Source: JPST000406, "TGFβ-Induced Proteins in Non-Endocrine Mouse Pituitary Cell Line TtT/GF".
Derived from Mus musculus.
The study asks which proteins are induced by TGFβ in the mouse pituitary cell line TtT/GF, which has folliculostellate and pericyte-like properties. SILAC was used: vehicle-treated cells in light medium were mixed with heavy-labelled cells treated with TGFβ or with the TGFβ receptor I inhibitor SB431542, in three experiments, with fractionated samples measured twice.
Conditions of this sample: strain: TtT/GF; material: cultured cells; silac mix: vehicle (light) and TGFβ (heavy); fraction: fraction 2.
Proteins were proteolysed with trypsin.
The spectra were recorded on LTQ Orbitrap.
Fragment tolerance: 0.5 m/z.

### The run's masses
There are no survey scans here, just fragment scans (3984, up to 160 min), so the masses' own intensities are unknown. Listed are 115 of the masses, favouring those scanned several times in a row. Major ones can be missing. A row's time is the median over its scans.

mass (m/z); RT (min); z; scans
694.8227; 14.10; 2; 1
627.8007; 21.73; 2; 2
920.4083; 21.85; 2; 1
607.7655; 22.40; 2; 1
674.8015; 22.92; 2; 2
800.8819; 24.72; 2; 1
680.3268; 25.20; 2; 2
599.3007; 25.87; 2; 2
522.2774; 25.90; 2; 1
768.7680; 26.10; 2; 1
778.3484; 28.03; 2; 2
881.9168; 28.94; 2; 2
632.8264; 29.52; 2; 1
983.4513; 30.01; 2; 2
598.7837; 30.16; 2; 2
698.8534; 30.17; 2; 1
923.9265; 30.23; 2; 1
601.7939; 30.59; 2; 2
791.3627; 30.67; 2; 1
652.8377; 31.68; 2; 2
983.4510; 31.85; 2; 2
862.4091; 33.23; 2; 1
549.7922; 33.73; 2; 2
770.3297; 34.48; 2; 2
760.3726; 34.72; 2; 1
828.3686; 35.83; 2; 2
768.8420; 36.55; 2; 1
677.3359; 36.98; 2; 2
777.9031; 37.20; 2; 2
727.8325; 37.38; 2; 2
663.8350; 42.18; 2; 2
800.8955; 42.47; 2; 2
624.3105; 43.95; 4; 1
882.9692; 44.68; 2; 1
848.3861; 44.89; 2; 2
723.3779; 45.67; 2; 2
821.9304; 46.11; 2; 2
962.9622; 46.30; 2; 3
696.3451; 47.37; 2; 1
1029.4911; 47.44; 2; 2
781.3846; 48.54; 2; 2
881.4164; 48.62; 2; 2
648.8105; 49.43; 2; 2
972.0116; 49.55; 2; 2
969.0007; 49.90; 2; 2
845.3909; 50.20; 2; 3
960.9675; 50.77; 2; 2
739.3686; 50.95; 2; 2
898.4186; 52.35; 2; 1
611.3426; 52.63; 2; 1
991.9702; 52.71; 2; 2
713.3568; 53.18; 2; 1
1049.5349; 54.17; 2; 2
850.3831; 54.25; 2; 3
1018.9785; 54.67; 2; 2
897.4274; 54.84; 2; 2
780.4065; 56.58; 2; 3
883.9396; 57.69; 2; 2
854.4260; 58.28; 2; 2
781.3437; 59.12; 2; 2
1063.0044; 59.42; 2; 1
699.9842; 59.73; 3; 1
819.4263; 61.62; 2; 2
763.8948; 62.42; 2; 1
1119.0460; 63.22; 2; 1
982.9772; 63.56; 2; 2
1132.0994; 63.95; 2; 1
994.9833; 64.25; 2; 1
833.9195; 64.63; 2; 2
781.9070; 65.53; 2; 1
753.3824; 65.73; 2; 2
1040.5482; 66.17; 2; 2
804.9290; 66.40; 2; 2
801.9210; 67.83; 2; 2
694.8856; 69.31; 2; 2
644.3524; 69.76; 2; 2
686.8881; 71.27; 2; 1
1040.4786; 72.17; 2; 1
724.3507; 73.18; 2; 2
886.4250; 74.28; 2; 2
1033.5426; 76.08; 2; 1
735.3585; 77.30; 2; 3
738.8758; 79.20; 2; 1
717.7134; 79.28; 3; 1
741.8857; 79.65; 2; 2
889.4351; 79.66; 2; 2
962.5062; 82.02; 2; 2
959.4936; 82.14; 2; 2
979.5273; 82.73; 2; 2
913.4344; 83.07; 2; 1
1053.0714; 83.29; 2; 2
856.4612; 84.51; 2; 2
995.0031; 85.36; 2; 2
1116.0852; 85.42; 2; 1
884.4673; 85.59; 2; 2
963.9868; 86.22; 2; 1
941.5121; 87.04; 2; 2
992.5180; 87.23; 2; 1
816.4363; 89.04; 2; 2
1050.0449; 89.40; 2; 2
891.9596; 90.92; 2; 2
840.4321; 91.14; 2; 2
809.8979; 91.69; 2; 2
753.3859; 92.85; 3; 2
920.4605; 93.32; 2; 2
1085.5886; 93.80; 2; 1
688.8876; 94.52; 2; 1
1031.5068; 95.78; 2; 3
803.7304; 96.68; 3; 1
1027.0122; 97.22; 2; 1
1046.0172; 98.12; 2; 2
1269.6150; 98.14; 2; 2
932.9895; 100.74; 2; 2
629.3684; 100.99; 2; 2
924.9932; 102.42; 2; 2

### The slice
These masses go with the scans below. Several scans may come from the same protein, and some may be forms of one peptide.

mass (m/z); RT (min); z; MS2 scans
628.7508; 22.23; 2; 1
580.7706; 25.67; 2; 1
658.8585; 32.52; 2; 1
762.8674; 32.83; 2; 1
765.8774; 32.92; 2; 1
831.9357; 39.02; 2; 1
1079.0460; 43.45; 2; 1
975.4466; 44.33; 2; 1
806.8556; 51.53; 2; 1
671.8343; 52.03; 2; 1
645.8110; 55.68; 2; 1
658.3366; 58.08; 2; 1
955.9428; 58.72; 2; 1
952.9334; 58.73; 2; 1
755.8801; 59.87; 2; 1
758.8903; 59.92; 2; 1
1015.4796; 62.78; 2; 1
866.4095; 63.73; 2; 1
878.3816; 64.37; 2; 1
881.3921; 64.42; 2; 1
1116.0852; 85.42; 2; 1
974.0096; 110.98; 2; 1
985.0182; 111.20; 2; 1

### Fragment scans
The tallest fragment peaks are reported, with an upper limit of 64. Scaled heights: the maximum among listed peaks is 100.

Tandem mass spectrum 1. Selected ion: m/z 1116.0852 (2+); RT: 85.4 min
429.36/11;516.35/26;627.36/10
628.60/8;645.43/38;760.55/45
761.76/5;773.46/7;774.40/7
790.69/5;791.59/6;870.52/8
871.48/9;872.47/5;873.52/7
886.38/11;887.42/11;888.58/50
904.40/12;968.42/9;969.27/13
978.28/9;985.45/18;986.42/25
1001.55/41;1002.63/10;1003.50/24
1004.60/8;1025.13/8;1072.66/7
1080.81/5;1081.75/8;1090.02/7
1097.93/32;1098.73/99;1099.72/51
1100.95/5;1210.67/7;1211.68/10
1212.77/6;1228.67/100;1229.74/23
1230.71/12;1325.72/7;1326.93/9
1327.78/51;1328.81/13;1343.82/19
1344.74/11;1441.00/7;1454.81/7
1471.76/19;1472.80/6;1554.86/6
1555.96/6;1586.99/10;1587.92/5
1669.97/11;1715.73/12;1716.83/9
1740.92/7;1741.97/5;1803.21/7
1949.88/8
Leading candidate: IYLTADNLVLNLQDESFTR[Label:13C(6)], 99%
Marked peaks:
y10	1228.67
b10-H2O	1098.73
b10-H2O M+1	1099.72
y11	1327.78
y7	888.58
y6	760.55
y8	1001.55
y5	645.43
y4	516.35
b9	1003.50
y10 M+1	1229.74
b13	1471.76
b12	1343.82
y17-H2O^2	969.27
y11 M+1	1328.81
b8	904.40
b8-NH3	887.42
b12 M+1	1344.74
y3	429.36
y14	1669.97
b8-H2O	886.38
b14	1586.99
y5-H2O	627.36
y10-NH3	1211.68
y8 M+1	1002.63
y17^2	978.28
y7-H2O	870.52
b9 M+1	1004.60
b12-H2O	1325.72
y12	1441.00
b7-H2O	773.46
b13-NH3	1454.81
y10-H2O	1210.67
y15	1740.92
y13	1554.86
b7	791.59
y13 M+1	1555.96
b13 M+1	1472.80
y15 M+1	1741.97
b14 M+1	1587.92

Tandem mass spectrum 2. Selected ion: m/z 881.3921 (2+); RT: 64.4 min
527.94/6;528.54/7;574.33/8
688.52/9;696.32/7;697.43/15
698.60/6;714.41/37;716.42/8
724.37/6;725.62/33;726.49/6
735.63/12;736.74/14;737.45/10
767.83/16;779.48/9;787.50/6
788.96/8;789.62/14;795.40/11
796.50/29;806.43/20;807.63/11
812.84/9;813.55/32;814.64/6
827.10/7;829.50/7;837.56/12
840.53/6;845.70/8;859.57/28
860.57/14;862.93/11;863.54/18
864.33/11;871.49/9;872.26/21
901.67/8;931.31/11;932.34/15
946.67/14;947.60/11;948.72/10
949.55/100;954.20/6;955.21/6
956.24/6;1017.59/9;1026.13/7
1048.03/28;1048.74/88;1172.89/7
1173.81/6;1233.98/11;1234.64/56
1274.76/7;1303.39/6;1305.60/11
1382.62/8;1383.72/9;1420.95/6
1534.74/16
Leading candidate: NINDAWVC[Carbamidomethyl]TNDMFR[Label:13C(6)], 99%
Marked peaks:
y7	949.55
y8	1048.74
y9	1234.64
b6	714.41
b7	813.55
b7-NH3	796.50
y12	1534.74
y12^2	767.83
b6-NH3	697.43
y6	789.62
y10	1305.60
b7-H2O	795.40
y5	688.52
y4	574.33
b6-H2O	696.32
b5	528.54
b7 M+1	814.64
b11	1303.39
b6-NH3 M+1	698.60

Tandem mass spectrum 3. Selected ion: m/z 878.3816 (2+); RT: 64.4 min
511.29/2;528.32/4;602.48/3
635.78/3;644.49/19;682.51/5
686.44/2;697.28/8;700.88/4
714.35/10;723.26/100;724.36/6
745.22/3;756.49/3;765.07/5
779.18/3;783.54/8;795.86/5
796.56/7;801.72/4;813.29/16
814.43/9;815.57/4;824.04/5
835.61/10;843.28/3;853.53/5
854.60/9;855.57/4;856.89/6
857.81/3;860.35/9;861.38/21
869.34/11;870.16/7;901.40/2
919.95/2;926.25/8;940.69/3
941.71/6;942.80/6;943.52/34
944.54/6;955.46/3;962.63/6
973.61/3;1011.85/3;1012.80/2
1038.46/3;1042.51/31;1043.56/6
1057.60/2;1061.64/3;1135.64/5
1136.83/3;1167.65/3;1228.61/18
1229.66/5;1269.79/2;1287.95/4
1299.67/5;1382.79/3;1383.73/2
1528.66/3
Compared with scan 2, the neutral mass is about 6.02 Da lighter. Shared peaks include that scan's b5, b6 and b7. Shifted by that mass: scan 2's y5 to 682.51, y6 to 783.54, y7 to 943.52, y8 to 1042.51, y9 to 1228.61.
Leading candidate: NINDAWVC[Carbamidomethyl]TNDMFR, 99%
Marked peaks:
y7	943.52
y8	1042.51
y9	1228.61
b7	813.29
p-H2O^2	869.34
b6	714.35
b7 M+1	814.43
b6-NH3	697.28
y6	783.54
b7-NH3	796.56
y7 M+1	944.54
y8 M+1	1043.56
y9 M+1	1229.66
y5	682.51
y10	1299.67
b5	528.32
y12	1528.66
b8	973.61
b8-H2O	955.46
a6	686.44
b5-NH3	511.29
b9-NH3	1057.60

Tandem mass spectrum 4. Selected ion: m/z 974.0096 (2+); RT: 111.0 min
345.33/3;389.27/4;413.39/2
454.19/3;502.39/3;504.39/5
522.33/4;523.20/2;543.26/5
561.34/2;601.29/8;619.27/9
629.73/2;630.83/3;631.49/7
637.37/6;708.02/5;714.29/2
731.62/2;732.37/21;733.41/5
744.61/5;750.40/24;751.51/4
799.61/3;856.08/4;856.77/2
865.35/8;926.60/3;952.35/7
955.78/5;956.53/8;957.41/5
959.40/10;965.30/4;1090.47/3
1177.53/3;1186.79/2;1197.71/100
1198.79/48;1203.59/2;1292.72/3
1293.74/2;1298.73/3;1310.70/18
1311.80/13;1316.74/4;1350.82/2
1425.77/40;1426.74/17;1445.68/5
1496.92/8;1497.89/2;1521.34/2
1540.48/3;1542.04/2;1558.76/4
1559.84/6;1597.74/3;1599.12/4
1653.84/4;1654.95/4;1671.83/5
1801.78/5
Leading candidate: AFMTADLPNELIELLEK, 99%
Marked peaks:
y10	1197.71
y10 M+1	1198.79
y12	1425.77
b7	750.40
b7-H2O	732.37
y11	1310.70
y12 M+1	1426.74
y11 M+1	1311.80
b6-H2O	619.27
y15^2	865.35
y13	1496.92
y5	631.49
b6	637.37
y6	744.61
b7-H2O M+1	733.41
b15	1671.83
b13	1445.68
b5-H2O	504.39
b15-H2O	1653.84
b12	1316.74
b7 M+1	751.51
b5	522.33
b14	1558.76
y3	389.27
y14^2	799.61
y11-H2O	1292.72
b10	1090.47
y4	502.39
b12-H2O	1298.73
y13 M+1	1497.89
b11	1203.59

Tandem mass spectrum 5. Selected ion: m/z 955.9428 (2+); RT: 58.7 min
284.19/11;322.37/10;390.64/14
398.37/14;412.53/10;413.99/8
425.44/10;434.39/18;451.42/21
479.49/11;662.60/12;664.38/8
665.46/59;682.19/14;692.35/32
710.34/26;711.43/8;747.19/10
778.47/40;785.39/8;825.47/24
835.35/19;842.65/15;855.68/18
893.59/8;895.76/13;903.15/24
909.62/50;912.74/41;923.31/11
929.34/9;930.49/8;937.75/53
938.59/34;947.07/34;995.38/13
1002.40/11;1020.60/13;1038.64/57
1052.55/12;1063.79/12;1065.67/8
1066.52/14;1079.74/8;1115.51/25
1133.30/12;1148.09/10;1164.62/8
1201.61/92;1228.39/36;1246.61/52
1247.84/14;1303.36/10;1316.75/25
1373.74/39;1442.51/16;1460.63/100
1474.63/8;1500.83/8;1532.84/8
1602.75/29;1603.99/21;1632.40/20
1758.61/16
Leading candidate: TGYESGDYEMLGEGLGVK[Label:13C(6)], 99%
Marked peaks:
y14	1460.63
y11	1201.61
y7	665.46
y10	1038.64
b11	1246.61
y9	909.62
y8	778.47
y13	1373.74
p-H2O^2	947.07
b7-H2O	692.35
b15	1602.75
b7	710.34
y12	1316.75
b10-H2O	1115.51
b4	451.42
y10-H2O	1020.60
y5	479.49
b9	1002.40
b3	322.37
b7 M+1	711.43

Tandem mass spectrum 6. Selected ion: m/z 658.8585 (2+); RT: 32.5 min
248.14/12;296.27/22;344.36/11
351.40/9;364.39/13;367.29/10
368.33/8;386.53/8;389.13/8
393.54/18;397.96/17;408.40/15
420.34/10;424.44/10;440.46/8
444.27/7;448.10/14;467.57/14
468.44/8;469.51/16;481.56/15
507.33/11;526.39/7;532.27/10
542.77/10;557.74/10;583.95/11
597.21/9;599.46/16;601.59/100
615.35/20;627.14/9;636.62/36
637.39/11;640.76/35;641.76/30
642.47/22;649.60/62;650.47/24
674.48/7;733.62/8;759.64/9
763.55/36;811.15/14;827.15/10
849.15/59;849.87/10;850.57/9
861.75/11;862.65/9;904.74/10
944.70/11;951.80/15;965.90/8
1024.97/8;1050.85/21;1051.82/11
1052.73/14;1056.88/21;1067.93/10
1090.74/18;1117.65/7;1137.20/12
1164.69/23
Leading candidate: DR[Label:13C(6)]DLEVDTTLK[Label:13C(6)], 98%
Marked peaks:
y10^2	601.59
p-H2O^2	649.60
b7	849.15
b10	1164.69
y2-H2O	248.14
y3	367.29
b9^2	526.39

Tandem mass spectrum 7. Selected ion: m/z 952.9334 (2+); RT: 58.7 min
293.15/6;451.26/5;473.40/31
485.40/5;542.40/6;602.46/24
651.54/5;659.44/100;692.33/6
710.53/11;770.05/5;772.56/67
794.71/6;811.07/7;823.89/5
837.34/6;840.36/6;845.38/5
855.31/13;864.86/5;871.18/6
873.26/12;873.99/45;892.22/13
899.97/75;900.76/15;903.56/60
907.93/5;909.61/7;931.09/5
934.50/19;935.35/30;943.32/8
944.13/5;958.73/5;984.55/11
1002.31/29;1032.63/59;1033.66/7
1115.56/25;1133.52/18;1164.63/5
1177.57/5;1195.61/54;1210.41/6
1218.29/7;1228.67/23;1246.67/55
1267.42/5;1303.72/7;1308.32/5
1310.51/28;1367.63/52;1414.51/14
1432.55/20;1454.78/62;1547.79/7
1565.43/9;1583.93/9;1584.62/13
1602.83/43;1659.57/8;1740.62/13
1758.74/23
Compared with scan 5, this peptide measures about 6.02 Da lighter. Shared peaks include that scan's b4, b7, b9, b11 and b15. Moved by the same mass: scan 5's y5 to 473.40, y7 to 659.44, y8 to 772.56, y9 to 903.56, y10 to 1032.63.
Leading candidate: TGYESGDYEMLGEGLGVK, 99%
Marked peaks:
y7	659.44
y8	772.56
y14	1454.78
y9	903.56
y10	1032.63
b11	1246.67
y11	1195.61
y13	1367.63
y16^2	873.99
b15	1602.83
y5	473.40
b9	1002.31
y12	1310.51
b10-H2O	1115.56
y6	602.46
b17	1758.74
b11-H2O	1228.67
b13	1432.55
b10	1133.52
b13-H2O	1414.51
b8-H2O	855.31
b15-H2O	1584.62
b8	873.26
b7	710.53
b9-H2O	984.55
y15	1583.93
b12	1303.72
y10 M+1	1033.66
b7-H2O	692.33
a8	845.38
b4	451.26
y11-H2O	1177.57

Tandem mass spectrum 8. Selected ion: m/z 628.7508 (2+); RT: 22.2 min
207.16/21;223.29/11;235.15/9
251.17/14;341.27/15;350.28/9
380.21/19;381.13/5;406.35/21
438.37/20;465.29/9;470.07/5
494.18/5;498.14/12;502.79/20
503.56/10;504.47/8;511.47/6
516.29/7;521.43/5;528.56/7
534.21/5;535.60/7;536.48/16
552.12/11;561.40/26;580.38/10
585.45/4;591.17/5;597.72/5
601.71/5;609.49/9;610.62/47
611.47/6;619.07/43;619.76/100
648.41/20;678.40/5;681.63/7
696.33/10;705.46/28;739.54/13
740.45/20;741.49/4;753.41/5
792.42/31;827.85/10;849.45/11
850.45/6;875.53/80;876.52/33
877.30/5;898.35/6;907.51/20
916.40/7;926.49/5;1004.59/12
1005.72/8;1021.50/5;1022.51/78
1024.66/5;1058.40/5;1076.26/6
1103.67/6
Leading candidate: SFDDSGSGYC[Carbamidomethyl]R[Label:13C(6)], 99%
Marked peaks:
p-H2O^2	619.76
y9	1022.51
y7	792.42
y6	705.46
y4	561.40
a2	207.16
y8	907.51
y5	648.41
y9-H2O^2	502.79
y2	341.27
b7	696.33
b4	465.29
b3	350.28
b2	235.15
b9	916.40
b9-H2O	898.35
b10-H2O	1058.40
b8	753.41
b5-H2O	534.21
b7-H2O	678.40
y10^2	585.45

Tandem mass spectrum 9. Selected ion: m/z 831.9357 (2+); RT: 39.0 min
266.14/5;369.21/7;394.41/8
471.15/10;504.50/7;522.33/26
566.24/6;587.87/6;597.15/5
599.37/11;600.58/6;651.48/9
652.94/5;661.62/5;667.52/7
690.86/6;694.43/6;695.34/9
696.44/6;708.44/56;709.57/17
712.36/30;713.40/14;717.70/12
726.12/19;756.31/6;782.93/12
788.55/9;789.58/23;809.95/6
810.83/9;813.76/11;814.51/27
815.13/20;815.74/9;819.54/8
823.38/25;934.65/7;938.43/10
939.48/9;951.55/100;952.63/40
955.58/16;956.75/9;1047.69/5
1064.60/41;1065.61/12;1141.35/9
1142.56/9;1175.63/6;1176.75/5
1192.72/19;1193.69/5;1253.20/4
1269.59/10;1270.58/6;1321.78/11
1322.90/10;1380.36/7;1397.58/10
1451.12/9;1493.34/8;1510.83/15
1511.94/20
Leading candidate: VLEEQINEGEQQLK[Label:13C(6)], 99%
Marked peaks:
y8	951.55
y6	708.44
y9	1064.60
y8 M+1	952.63
b6	712.36
y4	522.33
y12^2	726.12
y10	1192.72
y6 M+1	709.57
b8	955.58
b13	1510.83
b6 M+1	713.40
y9 M+1	1065.61
y11	1321.78
b5	599.37
b4	471.15
b12	1397.58
y11 M+1	1322.90
b8-NH3	938.43
b11	1269.59
b6-NH3	695.34
b8 M+1	956.75
y5	651.48
y3	394.41
y7-H2O	819.54
y8-NH3	934.65
y4-H2O	504.50
b11 M+1	1270.58
y10-NH3	1175.63
y10-H2O^2	587.87
b6-H2O	694.43
y2	266.14
y11^2	661.62
y10-NH3 M+1	1176.75
y10 M+1	1193.69
y10^2	597.15
y9-NH3	1047.69

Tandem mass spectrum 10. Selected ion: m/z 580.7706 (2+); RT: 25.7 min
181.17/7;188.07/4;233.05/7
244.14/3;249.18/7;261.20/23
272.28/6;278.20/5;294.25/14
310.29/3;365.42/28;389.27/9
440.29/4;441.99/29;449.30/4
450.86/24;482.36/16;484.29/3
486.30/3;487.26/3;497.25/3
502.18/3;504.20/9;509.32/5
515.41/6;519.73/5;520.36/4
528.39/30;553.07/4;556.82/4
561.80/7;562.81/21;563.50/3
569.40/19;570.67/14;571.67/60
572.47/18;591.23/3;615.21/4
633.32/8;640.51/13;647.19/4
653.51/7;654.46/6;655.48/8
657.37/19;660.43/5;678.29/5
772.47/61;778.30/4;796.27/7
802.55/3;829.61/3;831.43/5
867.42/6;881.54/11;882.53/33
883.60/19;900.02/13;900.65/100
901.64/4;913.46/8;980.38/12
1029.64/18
Leading candidate: MEQDEYALR[Label:13C(6)], 99%
Marked peaks:
y7	900.65
y6	772.47
p-H2O^2	571.67
y4	528.39
y7-H2O^2	441.99
y3	365.42
y7^2	450.86
b2	261.20
y5	657.37
y8	1029.64
y2	294.25
b8	980.38
b3	389.27
b4	504.20
b5	633.32
b6	796.27
a2	233.05
y1	181.17
b7	867.42
y8^2	515.41
b5-H2O	615.21
b6-H2O	778.30
y7 M+1	901.64
b4-H2O	486.30

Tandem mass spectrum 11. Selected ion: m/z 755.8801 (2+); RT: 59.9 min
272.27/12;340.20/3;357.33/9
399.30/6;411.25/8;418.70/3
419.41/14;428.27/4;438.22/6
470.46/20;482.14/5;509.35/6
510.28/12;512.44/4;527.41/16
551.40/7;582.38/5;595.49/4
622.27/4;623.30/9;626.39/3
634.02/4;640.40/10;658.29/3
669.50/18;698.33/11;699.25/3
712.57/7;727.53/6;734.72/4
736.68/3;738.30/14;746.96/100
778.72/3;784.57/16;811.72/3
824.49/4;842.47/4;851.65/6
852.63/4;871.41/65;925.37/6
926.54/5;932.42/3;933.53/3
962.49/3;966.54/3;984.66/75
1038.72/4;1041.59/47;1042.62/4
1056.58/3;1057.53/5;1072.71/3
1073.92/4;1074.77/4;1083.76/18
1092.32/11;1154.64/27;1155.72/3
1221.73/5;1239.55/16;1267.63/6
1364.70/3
Leading candidate: QDIAVISDSYFPR, 99%
Marked peaks:
p-H2O^2	746.96
y8	984.66
y7	871.41
y10	1154.64
y5	669.50
y9	1083.76
b11	1239.55
y6	784.57
b5	527.41
y3	419.41
b5-NH3	510.28
y2	272.27
b6	640.40
b3	357.33
b6-NH3	623.30
b4-NH3	411.25
b5-H2O	509.35
b7	727.53
y4	582.38
b11-H2O	1221.73
b8-H2O	824.49
b8	842.47
b4	428.27
b3-NH3	340.20
y12-H2O	1364.70
y8-H2O	966.54
y10 M+1	1155.72

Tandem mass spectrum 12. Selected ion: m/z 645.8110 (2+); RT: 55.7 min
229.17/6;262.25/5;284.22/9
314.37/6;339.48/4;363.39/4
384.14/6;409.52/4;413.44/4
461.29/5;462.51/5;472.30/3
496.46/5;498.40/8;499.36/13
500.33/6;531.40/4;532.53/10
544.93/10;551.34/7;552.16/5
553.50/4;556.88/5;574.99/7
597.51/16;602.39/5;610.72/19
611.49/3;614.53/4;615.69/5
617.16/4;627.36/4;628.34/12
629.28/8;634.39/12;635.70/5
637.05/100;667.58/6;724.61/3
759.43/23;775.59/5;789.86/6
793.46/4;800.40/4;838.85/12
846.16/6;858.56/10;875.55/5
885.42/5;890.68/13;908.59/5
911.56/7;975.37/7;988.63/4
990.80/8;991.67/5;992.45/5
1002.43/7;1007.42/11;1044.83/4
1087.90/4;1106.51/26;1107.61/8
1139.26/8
Leading candidate: ALDTMNFDVMK[Label:13C(6)], 99%
Marked peaks:
p-H2O^2	637.05
y9	1106.51
y6	759.43
y10^2	610.72
y7	890.68
b6-H2O or y5-NH3	628.34
b9	1007.42
y9-H2O^2	544.93
b5	532.53
y2	284.22
y9 M+1	1107.61
y4	498.40
b8	908.59
y5-H2O	627.36
b7	793.46

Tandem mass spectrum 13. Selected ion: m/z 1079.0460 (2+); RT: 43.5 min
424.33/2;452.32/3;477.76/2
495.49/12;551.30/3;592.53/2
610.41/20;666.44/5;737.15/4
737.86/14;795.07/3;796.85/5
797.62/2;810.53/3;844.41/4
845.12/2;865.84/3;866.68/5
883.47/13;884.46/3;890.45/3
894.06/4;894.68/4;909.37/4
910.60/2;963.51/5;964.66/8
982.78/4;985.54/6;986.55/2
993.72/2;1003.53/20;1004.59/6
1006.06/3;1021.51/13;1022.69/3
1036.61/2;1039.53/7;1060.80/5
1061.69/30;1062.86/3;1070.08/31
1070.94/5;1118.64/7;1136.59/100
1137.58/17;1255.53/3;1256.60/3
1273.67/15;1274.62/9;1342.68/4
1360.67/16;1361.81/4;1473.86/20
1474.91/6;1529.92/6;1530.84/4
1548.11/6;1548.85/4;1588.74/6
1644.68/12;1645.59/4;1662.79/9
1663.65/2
Leading candidate: EQIVVDLSHPGVSADDQVSR[Label:13C(6)], 99%
Marked peaks:
y11	1136.59
p-H2O^2	1070.08
y14	1473.86
y5	610.41
b9-H2O	1003.53
y11 M+1	1137.58
y13	1360.67
y12	1273.67
y14^2	737.86
y8	883.47
b9 or y10-H2O	1021.51
y4	495.49
b16-H2O	1644.68
b16	1662.79
y9-H2O	964.66
y10	1039.53
y15	1588.74
b15-H2O	1529.92
y14 M+1	1474.91
b6-H2O	666.44
y16^2	844.41
b16-H2O M+1	1645.59
y13-H2O	1342.68
y17^2	894.06
y15^2	795.07
b5-H2O	551.30
b4-H2O	452.32
b16 M+1	1663.65

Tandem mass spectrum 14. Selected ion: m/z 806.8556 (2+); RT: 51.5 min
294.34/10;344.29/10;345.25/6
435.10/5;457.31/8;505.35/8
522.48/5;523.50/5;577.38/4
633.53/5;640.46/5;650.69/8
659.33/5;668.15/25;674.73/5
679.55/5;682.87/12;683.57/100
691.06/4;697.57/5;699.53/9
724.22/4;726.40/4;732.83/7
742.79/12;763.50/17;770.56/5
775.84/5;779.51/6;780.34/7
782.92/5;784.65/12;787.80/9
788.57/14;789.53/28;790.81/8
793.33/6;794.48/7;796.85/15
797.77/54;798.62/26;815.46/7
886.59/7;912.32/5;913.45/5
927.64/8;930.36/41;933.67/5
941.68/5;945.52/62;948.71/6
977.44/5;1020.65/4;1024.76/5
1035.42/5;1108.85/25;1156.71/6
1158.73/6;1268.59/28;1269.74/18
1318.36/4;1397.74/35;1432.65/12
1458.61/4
Leading candidate: SQEC[Carbamidomethyl]YFDPELYR[Label:13C(6)], 99%
Marked peaks:
y5	683.57
y7	945.52
p-H2O^2	797.77
b7	930.36
y10	1397.74
y9	1268.59
b5	668.15
y8	1108.85
y11^2	763.50
b11	1432.65
y2	344.29
y10^2	699.53
y7-H2O	927.64
y3	457.31
b4	505.35
b6	815.46
y6-H2O	780.34
a5	640.46
b7-NH3	913.45
b7-H2O	912.32

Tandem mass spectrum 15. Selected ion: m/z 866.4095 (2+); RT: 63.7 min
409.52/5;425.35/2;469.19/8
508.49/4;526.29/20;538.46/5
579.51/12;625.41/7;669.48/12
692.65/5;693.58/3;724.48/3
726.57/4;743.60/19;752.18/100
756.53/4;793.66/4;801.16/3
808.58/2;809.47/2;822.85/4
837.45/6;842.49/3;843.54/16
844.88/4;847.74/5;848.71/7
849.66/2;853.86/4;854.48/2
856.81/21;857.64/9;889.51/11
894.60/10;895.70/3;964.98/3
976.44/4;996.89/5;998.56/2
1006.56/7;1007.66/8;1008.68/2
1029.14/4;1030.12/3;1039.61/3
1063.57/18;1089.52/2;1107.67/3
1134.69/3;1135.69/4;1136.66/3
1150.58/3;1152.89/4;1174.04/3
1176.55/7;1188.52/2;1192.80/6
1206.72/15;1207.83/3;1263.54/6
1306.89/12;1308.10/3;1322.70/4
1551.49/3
Leading candidate: DPETLLGYSMVGC[Carbamidomethyl]QR[Label:13C(6)], 99%
Marked peaks:
y4	526.29
y9	1063.57
y7	843.54
b11	1206.72
b6	669.48
b8	889.51
y3	469.19
y10	1176.55
y5	625.41
y8	1006.56
b12	1263.54
b5-H2O	538.46
y6	756.53
b9	976.44
b7	726.57
b10	1107.67
b11 M+1	1207.83
b11-H2O	1188.52
b4-H2O	425.35
b10-H2O	1089.52

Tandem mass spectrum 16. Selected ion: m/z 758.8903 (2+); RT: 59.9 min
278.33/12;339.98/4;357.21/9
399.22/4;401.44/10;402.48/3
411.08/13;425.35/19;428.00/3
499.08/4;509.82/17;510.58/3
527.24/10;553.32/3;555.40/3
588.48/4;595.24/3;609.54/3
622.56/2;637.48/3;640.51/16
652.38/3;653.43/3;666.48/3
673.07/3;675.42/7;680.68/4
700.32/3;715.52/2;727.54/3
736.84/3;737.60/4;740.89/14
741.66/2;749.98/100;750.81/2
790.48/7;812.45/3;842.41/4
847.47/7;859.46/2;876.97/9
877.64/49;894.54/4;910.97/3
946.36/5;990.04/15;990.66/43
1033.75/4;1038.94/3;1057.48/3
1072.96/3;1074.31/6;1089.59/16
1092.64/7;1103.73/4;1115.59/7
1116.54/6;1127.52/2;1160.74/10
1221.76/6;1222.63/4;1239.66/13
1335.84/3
Against scan 11, the neutral mass is about 6.02 Da heavier. The peaks in common include that scan's b3, b5, b6, b7, b8 and b11. Moved by the same mass: that scan's y2 to 278.33, y3 to 425.35, y4 to 588.48, y5 to 675.42, y6 to 790.48.
Leading candidate: QDIAVISDSYFPR[Label:13C(6)], 99%
Marked peaks:
p-H2O^2	749.98
y7	877.64
y8	990.66
y3	425.35
y9	1089.59
b6	640.51
b4-NH3	411.08
b11	1239.66
y2	278.33
y10	1160.74
b5	527.24
b3	357.21
y5	675.42
b10	1092.64
y6	790.48
b11-H2O	1221.76
y4	588.48
b8	842.41
b7	727.54
y11^2	637.48
b6-H2O	622.56
y7-H2O	859.46

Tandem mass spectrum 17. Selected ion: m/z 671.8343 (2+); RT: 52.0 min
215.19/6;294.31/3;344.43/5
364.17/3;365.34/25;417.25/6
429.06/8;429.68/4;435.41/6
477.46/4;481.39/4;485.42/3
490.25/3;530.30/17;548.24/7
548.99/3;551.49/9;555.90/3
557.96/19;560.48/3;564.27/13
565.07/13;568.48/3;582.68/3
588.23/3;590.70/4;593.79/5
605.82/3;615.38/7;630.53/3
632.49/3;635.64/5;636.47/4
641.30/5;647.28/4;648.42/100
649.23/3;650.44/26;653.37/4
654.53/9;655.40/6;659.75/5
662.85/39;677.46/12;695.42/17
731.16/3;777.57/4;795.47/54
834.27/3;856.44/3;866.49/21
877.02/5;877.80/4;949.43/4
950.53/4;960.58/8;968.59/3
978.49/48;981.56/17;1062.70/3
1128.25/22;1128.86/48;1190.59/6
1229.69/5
Leading candidate: ITFDAFPGEPDK[Label:13C(6)], 99%
Marked peaks:
y6	648.42
y7	795.47
b9	978.49
p-H2O^2	662.85
y3	365.34
y8	866.49
b6	695.42
b5-H2O	530.30
y9	981.56
b6-H2O	677.46
y5	551.49
b9-H2O	960.58
b5	548.24
y11^2	615.38
b11	1190.59
b2	215.19
y11	1229.69
y6 M+1	649.23

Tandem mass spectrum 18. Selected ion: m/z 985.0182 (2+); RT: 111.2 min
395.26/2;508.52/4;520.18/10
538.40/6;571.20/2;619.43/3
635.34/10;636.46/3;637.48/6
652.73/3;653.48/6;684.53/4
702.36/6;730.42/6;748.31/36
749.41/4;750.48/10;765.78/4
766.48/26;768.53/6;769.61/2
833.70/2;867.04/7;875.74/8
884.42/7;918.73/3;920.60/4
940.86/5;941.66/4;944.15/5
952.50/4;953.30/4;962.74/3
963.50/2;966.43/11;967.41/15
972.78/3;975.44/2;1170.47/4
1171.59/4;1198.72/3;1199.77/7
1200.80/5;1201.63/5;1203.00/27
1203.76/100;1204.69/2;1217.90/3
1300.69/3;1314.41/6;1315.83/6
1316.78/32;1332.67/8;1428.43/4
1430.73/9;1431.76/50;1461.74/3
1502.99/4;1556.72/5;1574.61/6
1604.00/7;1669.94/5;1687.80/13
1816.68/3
Leading candidate: AFM[Oxidation]TADLPNELIELLEK[Label:13C(6)], 99%
Marked peaks:
y10	1203.76
y12	1431.76
b7-H2O	748.31
y11	1316.78
b7	766.48
b15	1687.80
y6	750.48
b5-H2O	520.18
b6-H2O	635.34
b12	1332.67
y14	1604.00
y5	637.48
b14	1574.61
b5	538.40
b15-H2O	1669.94
b11-H2O	1201.63
b14-H2O	1556.72
y4	508.52
y13	1502.99
b7-H2O M+1	749.41
b13	1461.74
b6-H2O M+1	636.46
y5-H2O	619.43
y3	395.26
y10 M+1	1204.69

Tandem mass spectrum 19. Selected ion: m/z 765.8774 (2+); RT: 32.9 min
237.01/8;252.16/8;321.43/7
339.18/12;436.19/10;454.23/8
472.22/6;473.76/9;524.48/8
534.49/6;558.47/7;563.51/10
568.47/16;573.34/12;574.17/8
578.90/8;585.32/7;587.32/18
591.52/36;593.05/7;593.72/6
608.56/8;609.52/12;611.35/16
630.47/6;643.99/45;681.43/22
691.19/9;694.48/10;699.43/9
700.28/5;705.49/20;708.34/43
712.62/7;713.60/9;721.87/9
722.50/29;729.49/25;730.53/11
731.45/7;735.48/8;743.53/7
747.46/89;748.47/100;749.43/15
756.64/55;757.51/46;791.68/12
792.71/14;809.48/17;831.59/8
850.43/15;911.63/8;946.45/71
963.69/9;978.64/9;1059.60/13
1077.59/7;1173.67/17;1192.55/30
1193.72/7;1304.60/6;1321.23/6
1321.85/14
Leading candidate: DEINLHQLNDEGK[Label:13C(6)], 99%
Marked peaks:
y8	946.45
p-H2O^2	756.64
y11^2	643.99
y12^2	708.34
b10	1192.55
b6	722.50
y6	681.43
b6-NH3	705.49
y10^2	587.32
y7	809.48
y10	1173.67
y5 or b5-NH3	568.47
b7	850.43
b11	1321.85
y9 or b9-H2O	1059.60
y3	339.18
y4-H2O	436.19
b8	963.69
y4 or b4-H2O	454.23
b5	585.32
y3-H2O	321.43
b10 M+1	1193.72
b9	1077.59
b4	472.22
b11-NH3	1304.60

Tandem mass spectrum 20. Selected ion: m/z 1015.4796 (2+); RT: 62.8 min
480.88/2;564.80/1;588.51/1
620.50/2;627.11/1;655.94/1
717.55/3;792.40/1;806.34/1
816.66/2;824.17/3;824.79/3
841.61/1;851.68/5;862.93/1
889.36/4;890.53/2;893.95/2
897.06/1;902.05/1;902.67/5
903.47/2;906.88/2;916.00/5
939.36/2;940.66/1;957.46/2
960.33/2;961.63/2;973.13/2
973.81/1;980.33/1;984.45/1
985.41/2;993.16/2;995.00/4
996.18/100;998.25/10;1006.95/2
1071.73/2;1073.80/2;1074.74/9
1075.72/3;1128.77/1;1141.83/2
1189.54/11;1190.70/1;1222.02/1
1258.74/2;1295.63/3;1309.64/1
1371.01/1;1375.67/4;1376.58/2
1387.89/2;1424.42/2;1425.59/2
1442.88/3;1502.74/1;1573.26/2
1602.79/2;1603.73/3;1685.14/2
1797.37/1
Leading candidate: TVNLNLWDTAGQEEYDR[Label:13C(6)], 99%
Marked peaks:
y10	1189.54
y9	1074.74
y7	902.67
y11	1375.67
y5	717.55
b12-H2O	1295.63
y9 M+1	1075.72
b13	1442.88
b7-NH3	824.79
y13	1602.79
y11 M+1	1376.58
y10 M+1	1190.70

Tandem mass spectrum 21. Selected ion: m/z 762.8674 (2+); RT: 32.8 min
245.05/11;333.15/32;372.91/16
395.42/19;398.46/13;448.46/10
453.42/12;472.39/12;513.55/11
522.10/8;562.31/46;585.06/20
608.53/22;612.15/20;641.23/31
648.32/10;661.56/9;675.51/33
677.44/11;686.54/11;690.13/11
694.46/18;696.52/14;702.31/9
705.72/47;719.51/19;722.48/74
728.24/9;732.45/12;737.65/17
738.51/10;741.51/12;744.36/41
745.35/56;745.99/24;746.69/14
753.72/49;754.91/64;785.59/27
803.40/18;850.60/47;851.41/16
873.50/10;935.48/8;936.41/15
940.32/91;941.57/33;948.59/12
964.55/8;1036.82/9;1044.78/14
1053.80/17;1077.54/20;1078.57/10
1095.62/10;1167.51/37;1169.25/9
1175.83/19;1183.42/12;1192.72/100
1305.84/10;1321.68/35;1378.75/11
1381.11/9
Against scan 19, the neutral mass is about 6.02 Da lighter. Shared peaks include that scan's b4, b6, b7, b9, b10 and b11. Shifted by that mass: scan 19's y3 to 333.15, y6 to 675.51, y7 to 803.40, y8 to 940.32, y10 to 1167.51.
Leading candidate: DEINLHQLNDEGK, 99%
Marked peaks:
b10	1192.72
y8	940.32
b6	722.48
p-H2O^2	753.72
b7	850.60
y12^2	705.72
y5	562.31
y10	1167.51
b11	1321.68
y6	675.51
y3	333.15
y11^2	641.23
b9	1077.54
y7	803.40
y9	1053.80
b7 M+1	851.41
b4	472.39
b2	245.05
b12	1378.75
b9 M+1	1078.57
y4	448.46
b11^2	661.56

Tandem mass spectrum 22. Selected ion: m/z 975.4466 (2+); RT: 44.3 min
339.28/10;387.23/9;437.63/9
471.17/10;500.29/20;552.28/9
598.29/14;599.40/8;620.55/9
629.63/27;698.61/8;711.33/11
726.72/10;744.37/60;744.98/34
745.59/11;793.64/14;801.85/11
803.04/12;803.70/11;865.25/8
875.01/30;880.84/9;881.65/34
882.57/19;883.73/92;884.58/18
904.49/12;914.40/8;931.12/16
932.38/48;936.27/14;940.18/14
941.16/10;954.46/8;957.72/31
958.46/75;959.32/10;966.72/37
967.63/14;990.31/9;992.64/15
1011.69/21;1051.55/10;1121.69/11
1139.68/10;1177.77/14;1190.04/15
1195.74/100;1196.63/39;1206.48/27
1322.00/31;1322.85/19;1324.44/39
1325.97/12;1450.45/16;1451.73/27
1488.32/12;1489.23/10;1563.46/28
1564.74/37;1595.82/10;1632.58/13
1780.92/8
Leading candidate: ALYDYEGQEHDELSFK[Label:13C(6)], 99%
Marked peaks:
y10	1195.74
y14^2	883.73
y6	744.37
y10 M+1	1196.63
y11	1324.44
p-H2O^2	966.72
y7	881.65
b13	1563.46
b10	1206.48
y4	500.29
y7 M+1	882.57
y15-H2O^2	931.12
b12	1450.45
y15^2 or b8	940.18
a5 or y10^2	598.29
b14-H2O	1632.58
y13^2	801.85
b9-H2O	1051.55
y3	387.23
b15-NH3	1780.92

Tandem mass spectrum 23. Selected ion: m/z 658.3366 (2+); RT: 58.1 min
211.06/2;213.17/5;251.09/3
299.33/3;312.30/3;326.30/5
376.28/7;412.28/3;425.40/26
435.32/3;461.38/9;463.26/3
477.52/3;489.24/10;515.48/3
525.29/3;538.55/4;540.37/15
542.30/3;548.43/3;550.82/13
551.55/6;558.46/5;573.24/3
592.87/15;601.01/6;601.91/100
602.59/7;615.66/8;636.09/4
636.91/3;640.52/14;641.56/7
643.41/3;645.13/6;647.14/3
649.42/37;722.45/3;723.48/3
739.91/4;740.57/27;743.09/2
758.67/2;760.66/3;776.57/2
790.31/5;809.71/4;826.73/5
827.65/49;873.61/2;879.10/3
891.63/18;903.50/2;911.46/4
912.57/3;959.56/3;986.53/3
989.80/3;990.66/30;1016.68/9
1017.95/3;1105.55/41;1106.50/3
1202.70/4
Leading candidate: LPDYSSIDIMR[Label:13C(6)], 99%
Marked peaks:
y10^2	601.91
y7	827.65
y9	1105.55
p-H2O^2	649.42
y8	990.66
y6	740.57
y3	425.40
b8	891.63
y10-H2O^2	592.87
y4	540.37
b4	489.24
a4	461.38
b3	326.30
b5-H2O	558.46
y10	1202.70
y9 M+1	1106.50
y6-H2O	722.45
y2	312.30
b9-H2O	986.53
a5	548.43
b7	776.57
b8-H2O	873.61

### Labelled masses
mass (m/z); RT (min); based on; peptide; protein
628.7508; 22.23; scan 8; SFDDSGSGYC[Carbamidomethyl]R[Label:13C(6)]; Fasn
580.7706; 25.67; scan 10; MEQDEYALR[Label:13C(6)]; Hadhb
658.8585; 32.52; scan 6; DR[Label:13C(6)]DLEVDTTLK[Label:13C(6)]; Col1a1
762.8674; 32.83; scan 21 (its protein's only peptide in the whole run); DEINLHQLNDEGK; Prune2 (rests on one peptide)
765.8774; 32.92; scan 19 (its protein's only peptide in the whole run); DEINLHQLNDEGK[Label:13C(6)]; Prune2 (rests on one peptide)
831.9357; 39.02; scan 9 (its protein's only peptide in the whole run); VLEEQINEGEQQLK[Label:13C(6)]; Snx4 (rests on one peptide)
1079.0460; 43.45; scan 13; EQIVVDLSHPGVSADDQVSR[Label:13C(6)]; Ugdh
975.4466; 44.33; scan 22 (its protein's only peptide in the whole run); ALYDYEGQEHDELSFK[Label:13C(6)]; Pacsin2 (rests on one peptide)
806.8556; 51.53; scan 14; SQEC[Carbamidomethyl]YFDPELYR[Label:13C(6)]; Lamc1
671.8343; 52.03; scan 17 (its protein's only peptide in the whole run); ITFDAFPGEPDK[Label:13C(6)]; Aimp1 (rests on one peptide)
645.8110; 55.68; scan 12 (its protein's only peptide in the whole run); ALDTMNFDVMK[Label:13C(6)]; Pabpc4 (rests on one peptide)
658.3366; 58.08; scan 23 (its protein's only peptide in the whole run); LPDYSSIDIMR[Label:13C(6)]; Trip12 (rests on one peptide)
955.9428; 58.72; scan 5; TGYESGDYEMLGEGLGVK[Label:13C(6)]; Dctn2
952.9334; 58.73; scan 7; TGYESGDYEMLGEGLGVK; Dctn2
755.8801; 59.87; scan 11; QDIAVISDSYFPR; Lamc1
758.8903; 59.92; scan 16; QDIAVISDSYFPR[Label:13C(6)]; Lamc1
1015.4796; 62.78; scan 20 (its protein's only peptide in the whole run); TVNLNLWDTAGQEEYDR[Label:13C(6)]; Rhog (rests on one peptide)
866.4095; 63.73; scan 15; DPETLLGYSMVGC[Carbamidomethyl]QR[Label:13C(6)]; Fasn
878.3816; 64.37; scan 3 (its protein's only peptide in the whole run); NINDAWVC[Carbamidomethyl]TNDMFR; Nutf2 (rests on one peptide)
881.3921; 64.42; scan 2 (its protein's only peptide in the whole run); NINDAWVC[Carbamidomethyl]TNDMFR[Label:13C(6)]; Nutf2 (rests on one peptide)
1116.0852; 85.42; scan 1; IYLTADNLVLNLQDESFTR[Label:13C(6)]; Phb2
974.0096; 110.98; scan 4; AFMTADLPNELIELLEK; Cltc
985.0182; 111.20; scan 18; AFM[Oxidation]TADLPNELIELLEK[Label:13C(6)]; Cltc

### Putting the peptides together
- Scans 8 and 15: 2 peptides of Fatty acid synthase (Fasn, P19096). These scans cover residues 123-137 and 214-224 of its 2504 residues.
- Scans 11, 14 and 16: 2 peptides of Laminin subunit gamma-1 (Lamc1, P02468). These scans cover residues 346-357 and 543-555 of its 1607 residues.